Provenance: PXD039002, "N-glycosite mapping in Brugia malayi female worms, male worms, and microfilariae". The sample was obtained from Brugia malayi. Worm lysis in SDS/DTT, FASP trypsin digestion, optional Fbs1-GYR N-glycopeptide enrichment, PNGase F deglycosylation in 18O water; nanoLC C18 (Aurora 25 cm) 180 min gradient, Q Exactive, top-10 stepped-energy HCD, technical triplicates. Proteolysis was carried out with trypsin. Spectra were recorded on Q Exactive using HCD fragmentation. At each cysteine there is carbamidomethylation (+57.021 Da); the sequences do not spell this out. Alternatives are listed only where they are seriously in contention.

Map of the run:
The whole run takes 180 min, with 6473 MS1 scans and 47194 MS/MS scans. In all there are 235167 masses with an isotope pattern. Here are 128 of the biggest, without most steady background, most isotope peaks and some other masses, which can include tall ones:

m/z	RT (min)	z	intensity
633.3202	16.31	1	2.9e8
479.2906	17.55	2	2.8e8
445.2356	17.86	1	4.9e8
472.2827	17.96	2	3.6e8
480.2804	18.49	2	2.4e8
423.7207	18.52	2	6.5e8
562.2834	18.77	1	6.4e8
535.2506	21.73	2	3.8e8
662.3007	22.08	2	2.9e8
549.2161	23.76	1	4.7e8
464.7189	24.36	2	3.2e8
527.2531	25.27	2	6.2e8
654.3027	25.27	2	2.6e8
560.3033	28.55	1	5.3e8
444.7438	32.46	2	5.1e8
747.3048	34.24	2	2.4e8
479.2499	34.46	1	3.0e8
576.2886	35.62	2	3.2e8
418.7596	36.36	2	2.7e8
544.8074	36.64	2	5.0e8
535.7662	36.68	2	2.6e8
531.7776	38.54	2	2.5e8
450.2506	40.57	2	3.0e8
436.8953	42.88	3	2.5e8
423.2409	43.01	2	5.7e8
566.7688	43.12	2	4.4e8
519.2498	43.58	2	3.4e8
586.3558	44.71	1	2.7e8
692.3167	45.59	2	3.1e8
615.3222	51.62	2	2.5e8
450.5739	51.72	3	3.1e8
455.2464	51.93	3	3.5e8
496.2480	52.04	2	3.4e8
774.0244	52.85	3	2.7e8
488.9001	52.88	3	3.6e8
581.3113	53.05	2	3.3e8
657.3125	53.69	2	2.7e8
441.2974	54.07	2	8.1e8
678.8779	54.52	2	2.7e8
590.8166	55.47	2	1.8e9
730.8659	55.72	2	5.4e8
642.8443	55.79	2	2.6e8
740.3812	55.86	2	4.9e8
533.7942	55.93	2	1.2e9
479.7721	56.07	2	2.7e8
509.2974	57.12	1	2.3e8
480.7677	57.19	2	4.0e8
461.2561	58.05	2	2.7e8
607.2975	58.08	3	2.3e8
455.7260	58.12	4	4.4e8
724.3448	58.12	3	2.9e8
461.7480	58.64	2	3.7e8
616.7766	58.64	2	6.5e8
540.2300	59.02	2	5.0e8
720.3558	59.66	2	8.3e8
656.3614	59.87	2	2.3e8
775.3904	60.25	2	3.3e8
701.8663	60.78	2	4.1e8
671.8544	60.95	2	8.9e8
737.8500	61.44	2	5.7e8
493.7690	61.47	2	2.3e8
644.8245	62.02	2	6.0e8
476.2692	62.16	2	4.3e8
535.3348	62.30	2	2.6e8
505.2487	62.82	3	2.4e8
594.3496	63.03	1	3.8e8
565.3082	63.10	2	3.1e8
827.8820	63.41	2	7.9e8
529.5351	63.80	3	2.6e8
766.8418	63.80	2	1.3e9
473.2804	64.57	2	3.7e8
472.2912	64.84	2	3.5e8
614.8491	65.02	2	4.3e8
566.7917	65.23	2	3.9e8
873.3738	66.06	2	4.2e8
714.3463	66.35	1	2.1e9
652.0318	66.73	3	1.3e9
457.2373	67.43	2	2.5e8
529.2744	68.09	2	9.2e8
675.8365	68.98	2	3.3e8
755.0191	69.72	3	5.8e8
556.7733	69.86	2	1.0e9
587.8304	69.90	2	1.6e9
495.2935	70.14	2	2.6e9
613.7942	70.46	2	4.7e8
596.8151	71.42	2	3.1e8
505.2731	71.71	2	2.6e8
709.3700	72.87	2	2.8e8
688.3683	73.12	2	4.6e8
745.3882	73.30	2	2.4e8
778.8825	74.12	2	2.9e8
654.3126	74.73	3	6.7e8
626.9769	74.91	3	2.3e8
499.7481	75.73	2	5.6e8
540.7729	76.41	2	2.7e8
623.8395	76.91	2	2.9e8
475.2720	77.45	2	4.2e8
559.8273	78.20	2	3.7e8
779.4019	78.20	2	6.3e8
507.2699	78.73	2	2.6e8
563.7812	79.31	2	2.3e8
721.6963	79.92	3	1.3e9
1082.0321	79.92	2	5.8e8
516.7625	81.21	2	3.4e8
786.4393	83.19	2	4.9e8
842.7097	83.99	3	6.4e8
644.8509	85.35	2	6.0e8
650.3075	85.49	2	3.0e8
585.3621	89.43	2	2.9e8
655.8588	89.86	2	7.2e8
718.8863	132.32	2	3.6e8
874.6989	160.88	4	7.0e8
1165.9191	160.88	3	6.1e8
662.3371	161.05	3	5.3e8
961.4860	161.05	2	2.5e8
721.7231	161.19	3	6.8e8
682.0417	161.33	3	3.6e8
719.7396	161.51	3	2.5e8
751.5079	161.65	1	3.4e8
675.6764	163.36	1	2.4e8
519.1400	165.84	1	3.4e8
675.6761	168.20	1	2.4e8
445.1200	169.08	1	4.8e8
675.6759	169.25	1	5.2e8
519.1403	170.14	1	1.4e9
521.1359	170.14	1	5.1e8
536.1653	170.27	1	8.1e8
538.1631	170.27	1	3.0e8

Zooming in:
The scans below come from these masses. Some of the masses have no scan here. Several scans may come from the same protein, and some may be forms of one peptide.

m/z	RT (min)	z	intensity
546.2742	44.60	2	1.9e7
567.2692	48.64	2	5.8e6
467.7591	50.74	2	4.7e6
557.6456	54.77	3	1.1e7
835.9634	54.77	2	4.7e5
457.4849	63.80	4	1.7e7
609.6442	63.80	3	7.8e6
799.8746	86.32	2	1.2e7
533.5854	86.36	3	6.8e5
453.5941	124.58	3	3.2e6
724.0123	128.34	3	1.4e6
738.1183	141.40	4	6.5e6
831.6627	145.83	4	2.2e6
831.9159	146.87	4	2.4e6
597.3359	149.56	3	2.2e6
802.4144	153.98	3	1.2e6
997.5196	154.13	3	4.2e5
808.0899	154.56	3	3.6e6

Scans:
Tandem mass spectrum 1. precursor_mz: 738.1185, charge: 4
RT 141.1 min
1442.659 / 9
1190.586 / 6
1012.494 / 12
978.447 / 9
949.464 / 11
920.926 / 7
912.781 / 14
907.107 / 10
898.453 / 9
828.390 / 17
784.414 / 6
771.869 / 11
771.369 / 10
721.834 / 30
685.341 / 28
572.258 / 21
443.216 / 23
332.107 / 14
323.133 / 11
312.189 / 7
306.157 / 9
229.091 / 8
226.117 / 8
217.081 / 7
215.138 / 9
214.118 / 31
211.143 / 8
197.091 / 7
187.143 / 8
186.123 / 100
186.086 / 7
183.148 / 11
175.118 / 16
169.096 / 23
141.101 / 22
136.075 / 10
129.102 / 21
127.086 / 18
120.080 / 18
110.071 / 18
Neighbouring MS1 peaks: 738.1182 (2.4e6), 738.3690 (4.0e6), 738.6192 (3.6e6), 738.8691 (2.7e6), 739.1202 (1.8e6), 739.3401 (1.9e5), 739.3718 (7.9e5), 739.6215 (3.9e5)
Possible sequences:
1. NVNNKPLTLDGQNVTDDVNNVLEHMR - 99%
Protein: Glucose-6-phosphate isomerase (bma-gpi-1, A0A0I9NC48)
Annotated peaks: 110.071 [imm. H], 175.118 [y1], 183.148 [int PL-CO], 186.086 [int GQ], 186.123 [a2], 187.143 [int LT-CO], 197.091 [b2-NH3], 211.143 [int PL], 214.118 [b2], 215.138 [int LT], 217.081 [int TD], 229.091 [int NN], 306.157 [y2], 312.189 [int PLT], 332.107 [int TDD], 443.216 [y3], 572.258 [y4], 685.341 [y5], 721.834 [y12 2+], 771.369 [y13 2+], 771.869 [y13 2+ M+1], 784.414 [y6], 828.390 [y14 2+], 898.453 [y7], 912.781 [y24 3+], 920.926 [y16 2+], 978.447 [y17 2+], 1012.494 [y8], 1190.586 [y21 2+], 1442.659 [y12]

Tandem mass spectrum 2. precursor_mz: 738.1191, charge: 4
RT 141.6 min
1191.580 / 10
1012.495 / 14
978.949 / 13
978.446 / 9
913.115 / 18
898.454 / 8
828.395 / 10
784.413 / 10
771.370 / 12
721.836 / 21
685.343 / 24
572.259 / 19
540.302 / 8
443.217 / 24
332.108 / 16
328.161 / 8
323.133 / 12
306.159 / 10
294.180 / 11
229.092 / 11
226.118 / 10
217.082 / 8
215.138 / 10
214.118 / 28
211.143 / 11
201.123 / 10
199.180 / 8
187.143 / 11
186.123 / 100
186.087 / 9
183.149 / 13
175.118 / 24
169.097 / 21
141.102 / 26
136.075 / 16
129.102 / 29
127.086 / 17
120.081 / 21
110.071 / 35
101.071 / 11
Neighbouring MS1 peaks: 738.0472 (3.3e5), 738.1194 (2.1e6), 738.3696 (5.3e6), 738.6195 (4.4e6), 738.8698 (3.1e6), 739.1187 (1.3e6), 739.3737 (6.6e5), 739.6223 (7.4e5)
The same precursor as scan 1. Shared peaks include scan 1's y5, y6, y7, y8, y12 2+, y13 2+, y14 2+ and y17 2+.
Possible sequences:
1. NVNNKPLTLDGQNVTDDVNNVLEHMR - 99%
Protein: Glucose-6-phosphate isomerase (bma-gpi-1, A0A0I9NC48)
Annotated peaks: 101.071 [imm. Q], 110.071 [imm. H], 175.118 [y1], 183.149 [int PL-CO], 186.087 [int GQ], 186.123 [a2], 187.143 [int LT-CO], 201.123 [int VT], 211.143 [int PL], 214.118 [b2], 215.138 [int LT], 217.082 [int TD], 229.092 [int NN], 306.159 [y2], 328.161 [b3], 332.108 [int TDD], 443.217 [y3], 540.302 [int PLTLD], 572.259 [y4], 685.343 [y5], 721.836 [y12 2+], 771.370 [y13 2+], 784.413 [y6], 828.395 [y14 2+], 898.454 [y7], 978.446 [y17 2+], 978.949 [y17 2+ M+1], 1012.495 [y8]

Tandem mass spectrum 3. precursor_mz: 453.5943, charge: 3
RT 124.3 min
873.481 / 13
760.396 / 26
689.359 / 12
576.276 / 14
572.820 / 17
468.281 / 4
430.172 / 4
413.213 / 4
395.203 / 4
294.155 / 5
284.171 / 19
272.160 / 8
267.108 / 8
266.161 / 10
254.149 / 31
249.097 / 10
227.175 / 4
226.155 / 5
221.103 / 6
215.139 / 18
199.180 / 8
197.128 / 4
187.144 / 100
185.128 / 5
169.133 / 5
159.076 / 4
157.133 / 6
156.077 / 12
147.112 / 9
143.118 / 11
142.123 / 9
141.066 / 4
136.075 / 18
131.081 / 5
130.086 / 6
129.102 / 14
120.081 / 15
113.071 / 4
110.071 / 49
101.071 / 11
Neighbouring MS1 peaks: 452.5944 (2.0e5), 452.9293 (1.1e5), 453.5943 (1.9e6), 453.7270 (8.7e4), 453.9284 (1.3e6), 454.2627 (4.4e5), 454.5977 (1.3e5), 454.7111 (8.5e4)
Possible sequences:
1. TLGTLIALYEHK - 99%
Protein: Glucose-6-phosphate isomerase (bma-gpi-1, A0A0I9NC48)
Annotated peaks: 110.071 [imm. H], 129.102 [y1-H2O], 130.086 [y1-NH3], 131.081 [int GT-CO], 136.075 [imm. Y], 141.066 [int GT-H2O], 147.112 [y1], 157.133 [int IA-CO], 159.076 [int GT], 185.128 [int IA], 187.144 [a2], 197.128 [b2-H2O], 199.180 [int LI-CO], 215.139 [b2], 227.175 [int LI], 249.097 [int EH-H2O], 254.149 [b3-H2O], 266.161 [y2-H2O], 267.108 [int EH], 272.160 [b3], 284.171 [y2], 395.203 [y3-H2O], 413.213 [y3], 430.172 [int YEH], 468.281 [b5-H2O], 572.820 [y10 2+], 576.276 [y4], 689.359 [y5], 760.396 [y6], 873.481 [y7]

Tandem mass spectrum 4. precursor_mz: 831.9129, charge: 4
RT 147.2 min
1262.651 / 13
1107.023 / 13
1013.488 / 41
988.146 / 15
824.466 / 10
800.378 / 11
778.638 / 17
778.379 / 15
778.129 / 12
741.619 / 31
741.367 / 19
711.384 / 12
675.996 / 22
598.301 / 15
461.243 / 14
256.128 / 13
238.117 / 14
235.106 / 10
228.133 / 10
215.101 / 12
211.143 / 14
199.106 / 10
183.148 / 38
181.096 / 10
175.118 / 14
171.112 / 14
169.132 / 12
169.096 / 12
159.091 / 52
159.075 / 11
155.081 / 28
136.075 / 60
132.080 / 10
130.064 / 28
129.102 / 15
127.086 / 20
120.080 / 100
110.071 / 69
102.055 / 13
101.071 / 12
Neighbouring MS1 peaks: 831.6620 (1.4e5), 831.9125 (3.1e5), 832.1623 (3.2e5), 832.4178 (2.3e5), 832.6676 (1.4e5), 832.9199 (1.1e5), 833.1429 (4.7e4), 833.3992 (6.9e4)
Possible sequences:
1. VDFPTGPIVWGEPGTN[Deamidated]GQHAFYQLLHQGTR via the M+1 peak - 85%
2. VDFPTGPIVWGEPGTNGQ[Deamidated]HAFYQLLHQGTR via the M+1 peak - 5%
Protein: Glucose-6-phosphate isomerase (bma-gpi-1, A0A0I9NC48)
Annotated peaks for the first candidate: 101.071 [imm. Q], 102.055 [imm. E], 110.071 [imm. H], 120.080 [imm. F], 127.086 [int GP-CO], 136.075 [imm. Y], 155.081 [int GP], 159.075 [int TG], 159.091 [imm. W], 171.112 [int PT-CO], 175.118 [y1], 181.096 [int PT-H2O], 183.148 [int PI-CO], 199.106 [int PT], 211.143 [int PI], 215.101 [b2], 238.117 [int PTG-H2O], 256.128 [int PTG], 461.243 [y4], 598.301 [y5], 675.996 [y18 3+], 711.384 [y6], 741.367 [y27 4+], 741.619 [y27 4+ M+1], 778.129 [y28 4+], 778.379 [y28 4+ M+1], 824.466 [y7], 988.146 [y27 3+], 1013.488 [y18 2+], 1262.651 [y10]

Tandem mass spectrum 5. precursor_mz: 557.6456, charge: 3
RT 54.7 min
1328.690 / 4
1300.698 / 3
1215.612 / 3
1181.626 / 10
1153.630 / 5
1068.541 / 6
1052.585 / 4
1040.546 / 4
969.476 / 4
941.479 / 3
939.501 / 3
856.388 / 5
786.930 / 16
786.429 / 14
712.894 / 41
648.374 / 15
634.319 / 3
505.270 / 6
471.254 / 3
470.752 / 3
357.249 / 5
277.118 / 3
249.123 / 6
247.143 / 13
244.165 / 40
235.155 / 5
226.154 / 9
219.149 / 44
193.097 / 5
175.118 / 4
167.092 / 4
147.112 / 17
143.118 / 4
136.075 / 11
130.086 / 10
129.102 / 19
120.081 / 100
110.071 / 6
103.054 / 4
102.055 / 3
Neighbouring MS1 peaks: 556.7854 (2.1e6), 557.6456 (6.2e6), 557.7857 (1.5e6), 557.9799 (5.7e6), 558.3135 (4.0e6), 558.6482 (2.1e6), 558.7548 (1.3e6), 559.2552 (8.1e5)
Possible sequences:
1. VFEGNRPTNSIVLPK - 99%
Protein: Glucose-6-phosphate isomerase (bma-gpi-1, A0A0I9NC48)
Annotated peaks: 102.055 [imm. E], 120.081 [imm. F], 129.102 [y1-H2O], 130.086 [y1-NH3], 147.112 [y1], 219.149 [a2], 226.154 [y2-H2O], 244.165 [y2], 247.143 [b2], 249.123 [int FE-CO], 277.118 [int FE], 357.249 [y3], 648.374 [y12 2+], 712.894 [y13 2+], 786.429 [y14 2+], 786.930 [y14 2+ M+1], 1215.612 [b11]

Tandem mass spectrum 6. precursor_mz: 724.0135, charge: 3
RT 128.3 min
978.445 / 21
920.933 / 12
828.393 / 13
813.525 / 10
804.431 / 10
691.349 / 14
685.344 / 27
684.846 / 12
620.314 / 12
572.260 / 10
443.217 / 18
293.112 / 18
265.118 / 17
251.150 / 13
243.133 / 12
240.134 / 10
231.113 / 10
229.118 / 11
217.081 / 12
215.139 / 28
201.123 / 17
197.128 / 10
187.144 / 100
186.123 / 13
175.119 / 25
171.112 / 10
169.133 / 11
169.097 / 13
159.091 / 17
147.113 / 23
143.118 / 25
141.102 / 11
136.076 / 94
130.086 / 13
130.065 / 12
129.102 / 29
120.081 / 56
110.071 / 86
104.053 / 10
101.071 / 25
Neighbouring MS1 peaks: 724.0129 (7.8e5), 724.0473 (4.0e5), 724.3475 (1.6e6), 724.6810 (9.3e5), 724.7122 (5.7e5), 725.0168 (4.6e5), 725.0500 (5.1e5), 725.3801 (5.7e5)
Relative to scan 1, the neutral mass is about 779.43 Da lighter. Shared peaks include scan 1's y1, y3, y4, y5, y14 2+, y16 2+ and y17 2+.
Possible sequences:
1. TLDGQNVTDDVNNVLEHMR - 90%
Protein: Glucose-6-phosphate isomerase (bma-gpi-1, A0A0I9NC48)
Annotated peaks: 101.071 [imm. Q], 104.053 [imm. M], 110.071 [imm. H], 175.119 [y1], 187.144 [a2], 197.128 [b2-H2O], 201.123 [int VT], 215.139 [b2], 217.081 [int TD], 229.118 [int LD], 243.133 [int LE], 443.217 [y3], 572.260 [y4], 685.344 [y5], 828.393 [y14 2+], 920.933 [y16 2+], 978.445 [y17 2+]

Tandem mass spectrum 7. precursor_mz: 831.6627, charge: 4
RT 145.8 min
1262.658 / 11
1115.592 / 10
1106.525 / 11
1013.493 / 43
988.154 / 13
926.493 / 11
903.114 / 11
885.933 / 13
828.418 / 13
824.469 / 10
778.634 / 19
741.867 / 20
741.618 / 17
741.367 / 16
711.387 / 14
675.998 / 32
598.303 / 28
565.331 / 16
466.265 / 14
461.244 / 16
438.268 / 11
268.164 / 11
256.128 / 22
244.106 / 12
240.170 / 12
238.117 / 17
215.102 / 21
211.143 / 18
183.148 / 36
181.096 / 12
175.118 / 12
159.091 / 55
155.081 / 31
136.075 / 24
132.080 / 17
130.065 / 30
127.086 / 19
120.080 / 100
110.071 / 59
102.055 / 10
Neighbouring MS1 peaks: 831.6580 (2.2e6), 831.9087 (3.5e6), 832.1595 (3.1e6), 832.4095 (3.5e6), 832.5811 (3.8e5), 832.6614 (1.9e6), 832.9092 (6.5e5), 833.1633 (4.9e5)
Possible sequences:
1. VDFPTGPIVWGEPGTN[Deamidated]GQHAFYQLLHQGTR - 98%
Protein: Glucose-6-phosphate isomerase (bma-gpi-1, A0A0I9NC48)
Annotated peaks: 102.055 [imm. E], 110.071 [imm. H], 120.080 [imm. F], 127.086 [int GP-CO], 136.075 [imm. Y], 155.081 [int GP], 159.091 [imm. W], 175.118 [y1], 183.148 [int PI-CO], 211.143 [int PI], 215.102 [b2], 238.117 [int PTG-H2O], 244.106 [int WG], 256.128 [int PTG], 268.164 [int GPI], 461.244 [y4], 466.265 [int PTGPI], 565.331 [int PTGPIV], 598.303 [y5], 675.998 [y18 3+], 711.387 [y6], 741.367 [y27 4+], 741.618 [y27 4+ M+1], 741.867 [y27 4+ M+2], 824.469 [y7], 828.418 [y14 2+], 885.933 [y15 2+], 903.114 [y24 3+], 926.493 [b9], 988.154 [y27 3+], 1013.493 [y18 2+], 1106.525 [y20 2+], 1115.592 [y9], 1262.658 [y10]

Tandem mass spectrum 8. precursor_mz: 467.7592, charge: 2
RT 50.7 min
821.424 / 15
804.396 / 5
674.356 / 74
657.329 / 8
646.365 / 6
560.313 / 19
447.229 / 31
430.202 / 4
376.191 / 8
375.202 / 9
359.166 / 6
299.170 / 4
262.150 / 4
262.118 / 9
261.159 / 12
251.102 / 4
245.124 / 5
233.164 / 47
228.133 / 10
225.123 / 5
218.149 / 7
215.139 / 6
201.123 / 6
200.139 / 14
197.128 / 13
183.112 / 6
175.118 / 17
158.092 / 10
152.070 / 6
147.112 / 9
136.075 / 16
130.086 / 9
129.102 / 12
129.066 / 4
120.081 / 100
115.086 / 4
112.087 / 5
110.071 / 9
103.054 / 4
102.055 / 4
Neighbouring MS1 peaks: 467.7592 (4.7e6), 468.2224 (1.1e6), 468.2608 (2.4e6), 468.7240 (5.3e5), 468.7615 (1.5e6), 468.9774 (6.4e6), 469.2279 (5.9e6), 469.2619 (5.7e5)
Possible sequences:
1. LFNLANSR - 99%
Protein: Glucose-6-phosphate isomerase (bma-gpi-1, A0A0I9NC48)
Annotated peaks: 112.087 [imm. R-NH3], 120.081 [imm. F], 158.092 [y1-NH3], 175.118 [y1], 200.139 [int NL-CO], 228.133 [int NL], 233.164 [a2], 245.124 [y2-NH3], 261.159 [b2], 262.118 [int FN], 262.150 [y2], 299.170 [int NLA], 359.166 [y3-NH3], 375.202 [b3], 376.191 [y3], 430.202 [y4-NH3], 447.229 [y4], 560.313 [y5], 657.329 [y6-NH3], 674.356 [y6], 804.396 [y7-NH3], 821.424 [y7]

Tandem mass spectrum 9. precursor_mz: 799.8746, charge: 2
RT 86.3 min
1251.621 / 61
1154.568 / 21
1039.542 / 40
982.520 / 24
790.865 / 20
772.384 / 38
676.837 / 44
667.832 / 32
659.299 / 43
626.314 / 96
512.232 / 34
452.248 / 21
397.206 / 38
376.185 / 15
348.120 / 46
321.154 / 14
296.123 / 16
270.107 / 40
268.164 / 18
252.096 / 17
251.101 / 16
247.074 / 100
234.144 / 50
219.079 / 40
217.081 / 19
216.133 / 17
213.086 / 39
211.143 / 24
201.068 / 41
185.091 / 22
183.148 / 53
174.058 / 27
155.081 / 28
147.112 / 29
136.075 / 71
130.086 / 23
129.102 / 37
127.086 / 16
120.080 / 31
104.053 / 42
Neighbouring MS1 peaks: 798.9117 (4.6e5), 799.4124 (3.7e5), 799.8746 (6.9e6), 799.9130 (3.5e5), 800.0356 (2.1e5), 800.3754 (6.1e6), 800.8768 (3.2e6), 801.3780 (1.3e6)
Possible sequences:
1. MDTPDGPILFDYSK - 99%
Protein: Glucose-6-phosphate isomerase (bma-gpi-1, A0A0I9NC48)
Annotated peaks: 104.053 [imm. M], 120.080 [imm. F], 127.086 [int GP-CO], 129.102 [y1-H2O], 130.086 [y1-NH3], 136.075 [imm. Y], 147.112 [y1], 155.081 [int GP], 183.148 [int PI-CO], 185.091 [int PD-CO], 211.143 [int PI], 213.086 [int PD], 216.133 [y2-H2O], 217.081 [int DT], 219.079 [a2], 234.144 [y2], 247.074 [b2], 251.101 [int YS], 268.164 [int GPI], 270.107 [int PDG], 348.120 [b3], 376.185 [int LFD], 397.206 [y3], 512.232 [y4], 626.314 [y11 2+], 659.299 [y5], 667.832 [y12-H2O 2+], 676.837 [y12 2+], 772.384 [y6], 790.865 [precursor-H2O 2+], 982.520 [y8], 1039.542 [y9], 1154.568 [y10], 1251.621 [y11]

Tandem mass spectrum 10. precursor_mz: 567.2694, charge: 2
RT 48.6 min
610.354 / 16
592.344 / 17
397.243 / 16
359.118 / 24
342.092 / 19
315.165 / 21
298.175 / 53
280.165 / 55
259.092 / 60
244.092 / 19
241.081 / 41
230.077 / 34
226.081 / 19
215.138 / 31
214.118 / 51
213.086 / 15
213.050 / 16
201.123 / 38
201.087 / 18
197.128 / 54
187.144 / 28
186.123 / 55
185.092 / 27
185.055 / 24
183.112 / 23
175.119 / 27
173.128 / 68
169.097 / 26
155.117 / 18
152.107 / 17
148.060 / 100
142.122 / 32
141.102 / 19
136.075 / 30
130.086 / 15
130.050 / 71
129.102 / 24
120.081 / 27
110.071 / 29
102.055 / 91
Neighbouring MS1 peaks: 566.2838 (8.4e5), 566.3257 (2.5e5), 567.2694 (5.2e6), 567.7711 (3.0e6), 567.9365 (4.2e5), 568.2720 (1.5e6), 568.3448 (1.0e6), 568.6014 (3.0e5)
Possible sequences:
1. LTTVNVDNEE - 60%
Protein: Large ribosomal subunit protein eL31 (bma-rpl-31, A0A1P6C8A8), if the peptide is right
Annotated peaks: 102.055 [imm. E], 130.050 [y1-H2O], 148.060 [y1], 187.144 [a2], 197.128 [b2-H2O], 215.138 [b2], 259.092 [y2-H2O], 298.175 [b3-H2O], 315.165 [int TVN], 359.118 [int DNE], 397.243 [b4-H2O], 610.354 [b6-H2O]

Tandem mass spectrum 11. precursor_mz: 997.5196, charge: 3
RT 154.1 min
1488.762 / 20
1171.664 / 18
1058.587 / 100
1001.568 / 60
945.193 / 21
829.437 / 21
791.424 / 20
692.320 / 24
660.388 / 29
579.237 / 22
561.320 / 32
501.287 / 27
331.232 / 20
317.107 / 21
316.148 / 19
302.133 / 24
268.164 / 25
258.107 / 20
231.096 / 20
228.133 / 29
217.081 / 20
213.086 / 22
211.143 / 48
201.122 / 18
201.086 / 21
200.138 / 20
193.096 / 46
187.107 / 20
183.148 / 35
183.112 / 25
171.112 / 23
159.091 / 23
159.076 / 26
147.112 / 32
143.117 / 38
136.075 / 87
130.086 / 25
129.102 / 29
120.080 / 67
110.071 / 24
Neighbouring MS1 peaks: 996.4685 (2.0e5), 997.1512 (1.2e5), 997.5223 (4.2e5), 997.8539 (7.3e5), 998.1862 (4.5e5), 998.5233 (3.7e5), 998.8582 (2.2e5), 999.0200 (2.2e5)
Possible sequences:
1. GYTGEAITDVVNIGIGGSDLGPLMVTEALK - 90%
Protein: Glucose-6-phosphate isomerase (bma-gpi-1, A0A0I9NC48)
Annotated peaks: 129.102 [y1-H2O], 130.086 [y1-NH3], 136.075 [imm. Y], 143.117 [int IG-CO], 147.112 [y1], 159.076 [int TG], 171.112 [int IG], 183.112 [int VT-H2O], 183.148 [int PL-CO], 193.096 [a2], 200.138 [int NI-CO], 201.086 [int EA], 201.122 [int VT], 211.143 [int PL], 213.086 [int TE-H2O], 217.081 [int TD], 228.133 [int NI], 231.096 [int TE], 258.107 [int GEA], 268.164 [int LGP], 302.133 [int TEA], 316.148 [int TDV], 317.107 [int GGSD], 331.232 [y3], 501.287 [y9 2+], 561.320 [y5], 579.237 [b6], 660.388 [y6], 692.320 [b7], 791.424 [y7], 829.437 [y17 2+], 1001.568 [y9], 1058.587 [y10], 1171.664 [y11]

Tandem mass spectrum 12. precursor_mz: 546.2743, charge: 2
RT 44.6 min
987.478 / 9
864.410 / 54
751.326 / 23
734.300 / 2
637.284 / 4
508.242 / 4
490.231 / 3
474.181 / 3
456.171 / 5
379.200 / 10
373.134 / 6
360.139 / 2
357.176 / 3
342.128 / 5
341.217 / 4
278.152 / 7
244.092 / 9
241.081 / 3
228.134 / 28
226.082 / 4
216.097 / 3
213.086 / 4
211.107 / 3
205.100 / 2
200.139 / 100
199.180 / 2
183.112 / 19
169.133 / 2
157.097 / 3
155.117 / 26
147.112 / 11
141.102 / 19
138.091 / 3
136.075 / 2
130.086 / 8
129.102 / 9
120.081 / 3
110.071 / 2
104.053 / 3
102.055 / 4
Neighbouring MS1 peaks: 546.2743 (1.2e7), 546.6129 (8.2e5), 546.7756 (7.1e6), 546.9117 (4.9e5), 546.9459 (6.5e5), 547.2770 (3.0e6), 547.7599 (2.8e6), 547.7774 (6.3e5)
Possible sequences:
1. NIINEETMK - 99%
Protein: Glucose-6-phosphate isomerase (bma-gpi-1, A0A0I9NC48)
Annotated peaks: 102.055 [imm. E], 104.053 [imm. M], 129.102 [y1-H2O], 130.086 [y1-NH3], 147.112 [y1], 200.139 [a2], 211.107 [b2-NH3], 216.097 [int NE-CO], 226.082 [int NE-H2O], 228.134 [b2], 244.092 [int NE], 278.152 [y2], 341.217 [b3], 342.128 [int EET-H2O], 357.176 [int INE], 360.139 [int EET], 373.134 [int NEE], 379.200 [y3], 474.181 [int NEET], 490.231 [y4-H2O], 508.242 [y4], 637.284 [y5], 734.300 [y6-NH3], 751.326 [y6], 864.410 [y7]

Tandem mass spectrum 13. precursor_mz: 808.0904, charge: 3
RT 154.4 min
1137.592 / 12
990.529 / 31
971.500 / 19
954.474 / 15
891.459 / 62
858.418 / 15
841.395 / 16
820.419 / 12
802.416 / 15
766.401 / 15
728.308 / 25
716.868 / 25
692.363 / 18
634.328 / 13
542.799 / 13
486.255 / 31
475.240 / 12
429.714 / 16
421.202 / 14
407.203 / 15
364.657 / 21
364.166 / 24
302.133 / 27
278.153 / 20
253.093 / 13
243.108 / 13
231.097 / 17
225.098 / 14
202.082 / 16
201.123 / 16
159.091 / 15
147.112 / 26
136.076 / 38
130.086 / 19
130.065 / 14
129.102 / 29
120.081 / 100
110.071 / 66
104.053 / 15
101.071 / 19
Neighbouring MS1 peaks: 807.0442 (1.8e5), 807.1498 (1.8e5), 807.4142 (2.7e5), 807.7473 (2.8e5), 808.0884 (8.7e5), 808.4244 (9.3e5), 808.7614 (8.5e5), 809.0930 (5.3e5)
Possible sequences:
1. QNLHHDILLSNFVAQTEALMK - 99%
Protein: Glucose-6-phosphate isomerase (bma-gpi-1, A0A0I9NC48)
Annotated peaks: 101.071 [a1], 104.053 [imm. M], 110.071 [imm. H], 120.081 [imm. F], 129.102 [y1-H2O], 130.086 [y1-NH3], 147.112 [y1], 201.123 [int LS], 202.082 [int SN], 225.098 [b2-H2O], 231.097 [int TE], 243.108 [b2], 253.093 [int HD], 278.153 [y2], 302.133 [int TEA], 364.166 [b6-H2O 2+], 364.657 [b6-NH3 2+], 421.202 [b7-NH3 2+], 429.714 [b7 2+], 475.240 [b4-H2O], 486.255 [b8 2+], 542.799 [b9 2+], 634.328 [b11-H2O 2+], 692.363 [y6], 716.868 [b12 2+], 728.308 [b6-NH3], 766.401 [b13 2+], 802.416 [precursor-NH3 3+], 820.419 [y7], 841.395 [b7-NH3], 858.418 [b7], 891.459 [y8], 954.474 [b8-NH3], 971.500 [b8], 990.529 [y9], 1137.592 [y10]

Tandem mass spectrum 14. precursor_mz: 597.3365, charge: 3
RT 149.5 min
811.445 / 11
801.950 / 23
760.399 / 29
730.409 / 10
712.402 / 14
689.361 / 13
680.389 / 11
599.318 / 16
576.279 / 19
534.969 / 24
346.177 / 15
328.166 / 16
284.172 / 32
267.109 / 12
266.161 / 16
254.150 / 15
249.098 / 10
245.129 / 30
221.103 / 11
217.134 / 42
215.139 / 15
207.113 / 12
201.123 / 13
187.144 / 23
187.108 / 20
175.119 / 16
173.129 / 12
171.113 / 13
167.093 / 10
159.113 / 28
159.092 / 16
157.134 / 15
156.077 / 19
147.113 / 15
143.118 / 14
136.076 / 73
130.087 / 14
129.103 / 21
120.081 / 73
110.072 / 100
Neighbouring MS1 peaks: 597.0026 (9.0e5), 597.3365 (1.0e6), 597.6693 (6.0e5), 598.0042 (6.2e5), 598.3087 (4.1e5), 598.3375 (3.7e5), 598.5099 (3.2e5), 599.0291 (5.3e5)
Possible sequences:
1. VSPFTLGTLIALYEHK via the M+1 peak - 90%
Protein: Glucose-6-phosphate isomerase (bma-gpi-1, A0A0I9NC48)
Annotated peaks: 110.072 [imm. H], 120.081 [imm. F], 129.103 [y1-H2O], 130.087 [y1-NH3], 136.076 [imm. Y], 143.118 [int LG-CO], 147.113 [y1], 159.113 [a2], 171.113 [int LG], 187.108 [b2], 187.144 [int TL-CO], 207.113 [y3 2+], 215.139 [int TL], 217.134 [int PF-CO], 245.129 [int PF], 249.098 [int EH-H2O], 266.161 [y2-H2O], 267.109 [int EH], 284.172 [y2], 328.166 [int PFT-H2O], 346.177 [int PFT], 534.969 [y14 3+], 576.279 [y4], 689.361 [y5], 760.399 [y6], 801.950 [y14 2+]

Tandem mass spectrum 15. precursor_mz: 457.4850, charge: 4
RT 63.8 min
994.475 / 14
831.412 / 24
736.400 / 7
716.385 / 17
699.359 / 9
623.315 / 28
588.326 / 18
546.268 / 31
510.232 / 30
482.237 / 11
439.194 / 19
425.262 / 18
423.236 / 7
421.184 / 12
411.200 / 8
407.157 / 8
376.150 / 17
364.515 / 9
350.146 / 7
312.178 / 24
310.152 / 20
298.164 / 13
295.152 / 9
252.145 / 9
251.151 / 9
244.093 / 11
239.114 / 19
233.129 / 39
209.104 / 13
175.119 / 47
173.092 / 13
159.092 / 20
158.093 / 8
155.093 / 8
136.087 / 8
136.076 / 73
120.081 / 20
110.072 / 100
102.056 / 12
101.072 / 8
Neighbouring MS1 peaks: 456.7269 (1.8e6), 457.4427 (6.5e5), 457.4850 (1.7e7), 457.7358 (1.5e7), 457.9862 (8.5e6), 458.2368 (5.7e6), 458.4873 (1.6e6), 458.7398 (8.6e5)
Possible sequences:
1. AETHALLPYDQYLHR - 99%
Protein: Glucose-6-phosphate isomerase (bma-gpi-1, A0A0I9NC48)
Annotated peaks: 101.072 [imm. Q], 102.056 [imm. E], 110.072 [imm. H], 136.076 [imm. Y], 158.093 [y1-NH3], 173.092 [a2], 175.119 [y1], 209.104 [int HA], 239.114 [int TH], 244.093 [int DQ], 251.151 [int LH], 295.152 [y2-NH3], 310.152 [int THA], 312.178 [y2], 364.515 [y8 3+], 376.150 [int PYD], 407.157 [int YDQ], 411.200 [a4], 421.184 [b4-H2O], 423.236 [int THAL], 425.262 [y3], 439.194 [b4], 482.237 [a5], 510.232 [b5], 546.268 [y8 2+], 588.326 [y4], 623.315 [b6], 699.359 [y5-NH3], 716.385 [y5], 736.400 [b7], 831.412 [y6], 994.475 [y7]

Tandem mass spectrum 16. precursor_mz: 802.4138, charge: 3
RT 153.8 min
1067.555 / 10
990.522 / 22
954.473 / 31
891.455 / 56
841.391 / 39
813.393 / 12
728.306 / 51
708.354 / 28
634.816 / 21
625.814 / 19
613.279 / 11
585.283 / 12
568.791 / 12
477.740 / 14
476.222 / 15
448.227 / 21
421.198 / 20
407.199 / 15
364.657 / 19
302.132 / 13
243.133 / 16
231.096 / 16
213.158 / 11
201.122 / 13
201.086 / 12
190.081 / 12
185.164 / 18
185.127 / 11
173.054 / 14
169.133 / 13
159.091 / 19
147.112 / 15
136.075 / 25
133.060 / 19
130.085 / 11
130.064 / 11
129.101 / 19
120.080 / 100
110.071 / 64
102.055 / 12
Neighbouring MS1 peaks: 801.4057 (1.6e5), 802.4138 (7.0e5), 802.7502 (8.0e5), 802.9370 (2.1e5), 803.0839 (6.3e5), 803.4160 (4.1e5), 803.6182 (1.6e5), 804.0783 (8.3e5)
Compared with scan 13, this peptide measures about 17.03 Da lighter. The peaks in common include that scan's y1, y8 and y9. Shifted by that mass, divided by the ion's charge: scan 13's b7 to 841.391, b7 2+ to 421.198, b8 to 954.473, b8 2+ to 477.740, b12 2+ to 708.354.
Possible sequences:
1. [Gln->pyro-Glu]-QNLHHDILLSNFVAQTEALMK - 99%
Protein: Glucose-6-phosphate isomerase (bma-gpi-1, A0A0I9NC48)
Annotated peaks: 102.055 [imm. E], 110.071 [imm. H], 120.080 [imm. F], 129.101 [y1-H2O], 130.085 [y1-NH3], 147.112 [y1], 185.127 [int AL], 201.086 [int EA], 201.122 [int LS], 231.096 [int TE], 302.132 [int TEA], 364.657 [b6 2+], 421.198 [b7 2+], 448.227 [a4], 476.222 [b4], 477.740 [b8 2+], 568.791 [b10-H2O 2+], 585.283 [a5], 613.279 [b5], 625.814 [b11-H2O 2+], 634.816 [b11 2+], 708.354 [b12 2+], 728.306 [b6], 813.393 [a7], 841.391 [b7], 891.455 [y8], 954.473 [b8], 990.522 [y9], 1067.555 [b9]

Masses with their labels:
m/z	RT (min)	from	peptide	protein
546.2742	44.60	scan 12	NIINEETMK	bma-gpi-1
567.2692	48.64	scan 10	LTTVNVDNEE (uncertain)	bma-rpl-31, if the peptide is right
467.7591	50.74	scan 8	LFNLANSR	bma-gpi-1
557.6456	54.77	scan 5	VFEGNRPTNSIVLPK	bma-gpi-1
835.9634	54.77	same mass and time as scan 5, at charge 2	VFEGNRPTNSIVLPK	bma-gpi-1
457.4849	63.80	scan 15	AETHALLPYDQYLHR	bma-gpi-1
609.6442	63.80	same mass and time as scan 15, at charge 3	AETHALLPYDQYLHR	bma-gpi-1
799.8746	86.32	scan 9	MDTPDGPILFDYSK	bma-gpi-1
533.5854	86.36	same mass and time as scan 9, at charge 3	MDTPDGPILFDYSK	bma-gpi-1
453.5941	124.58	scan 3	TLGTLIALYEHK	bma-gpi-1
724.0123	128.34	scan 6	TLDGQNVTDDVNNVLEHMR	bma-gpi-1
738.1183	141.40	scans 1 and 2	NVNNKPLTLDGQNVTDDVNNVLEHMR	bma-gpi-1
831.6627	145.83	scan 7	VDFPTGPIVWGEPGTN[Deamidated]GQHAFYQLLHQGTR	bma-gpi-1
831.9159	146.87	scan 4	VDFPTGPIVWGEPGTN[Deamidated]GQHAFYQLLHQGTR via the M+1 peak	bma-gpi-1
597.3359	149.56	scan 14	VSPFTLGTLIALYEHK via the M+1 peak	bma-gpi-1
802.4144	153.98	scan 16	[Gln->pyro-Glu]-QNLHHDILLSNFVAQTEALMK	bma-gpi-1
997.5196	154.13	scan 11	GYTGEAITDVVNIGIGGSDLGPLMVTEALK	bma-gpi-1
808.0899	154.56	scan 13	QNLHHDILLSNFVAQTEALMK	bma-gpi-1

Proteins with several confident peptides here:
- Scans 1, 2, 3, 4, 5, 6, 7, 8, 9, 11, 12, 13, 14, 15 and 16: 12 peptides of Glucose-6-phosphate isomerase (bma-gpi-1, A0A0I9NC48). These scans cover residues 415-437, 439-446, 476-501, 514-543, 703-717, 741-770, 788-808 and 837-867 of its 927 residues.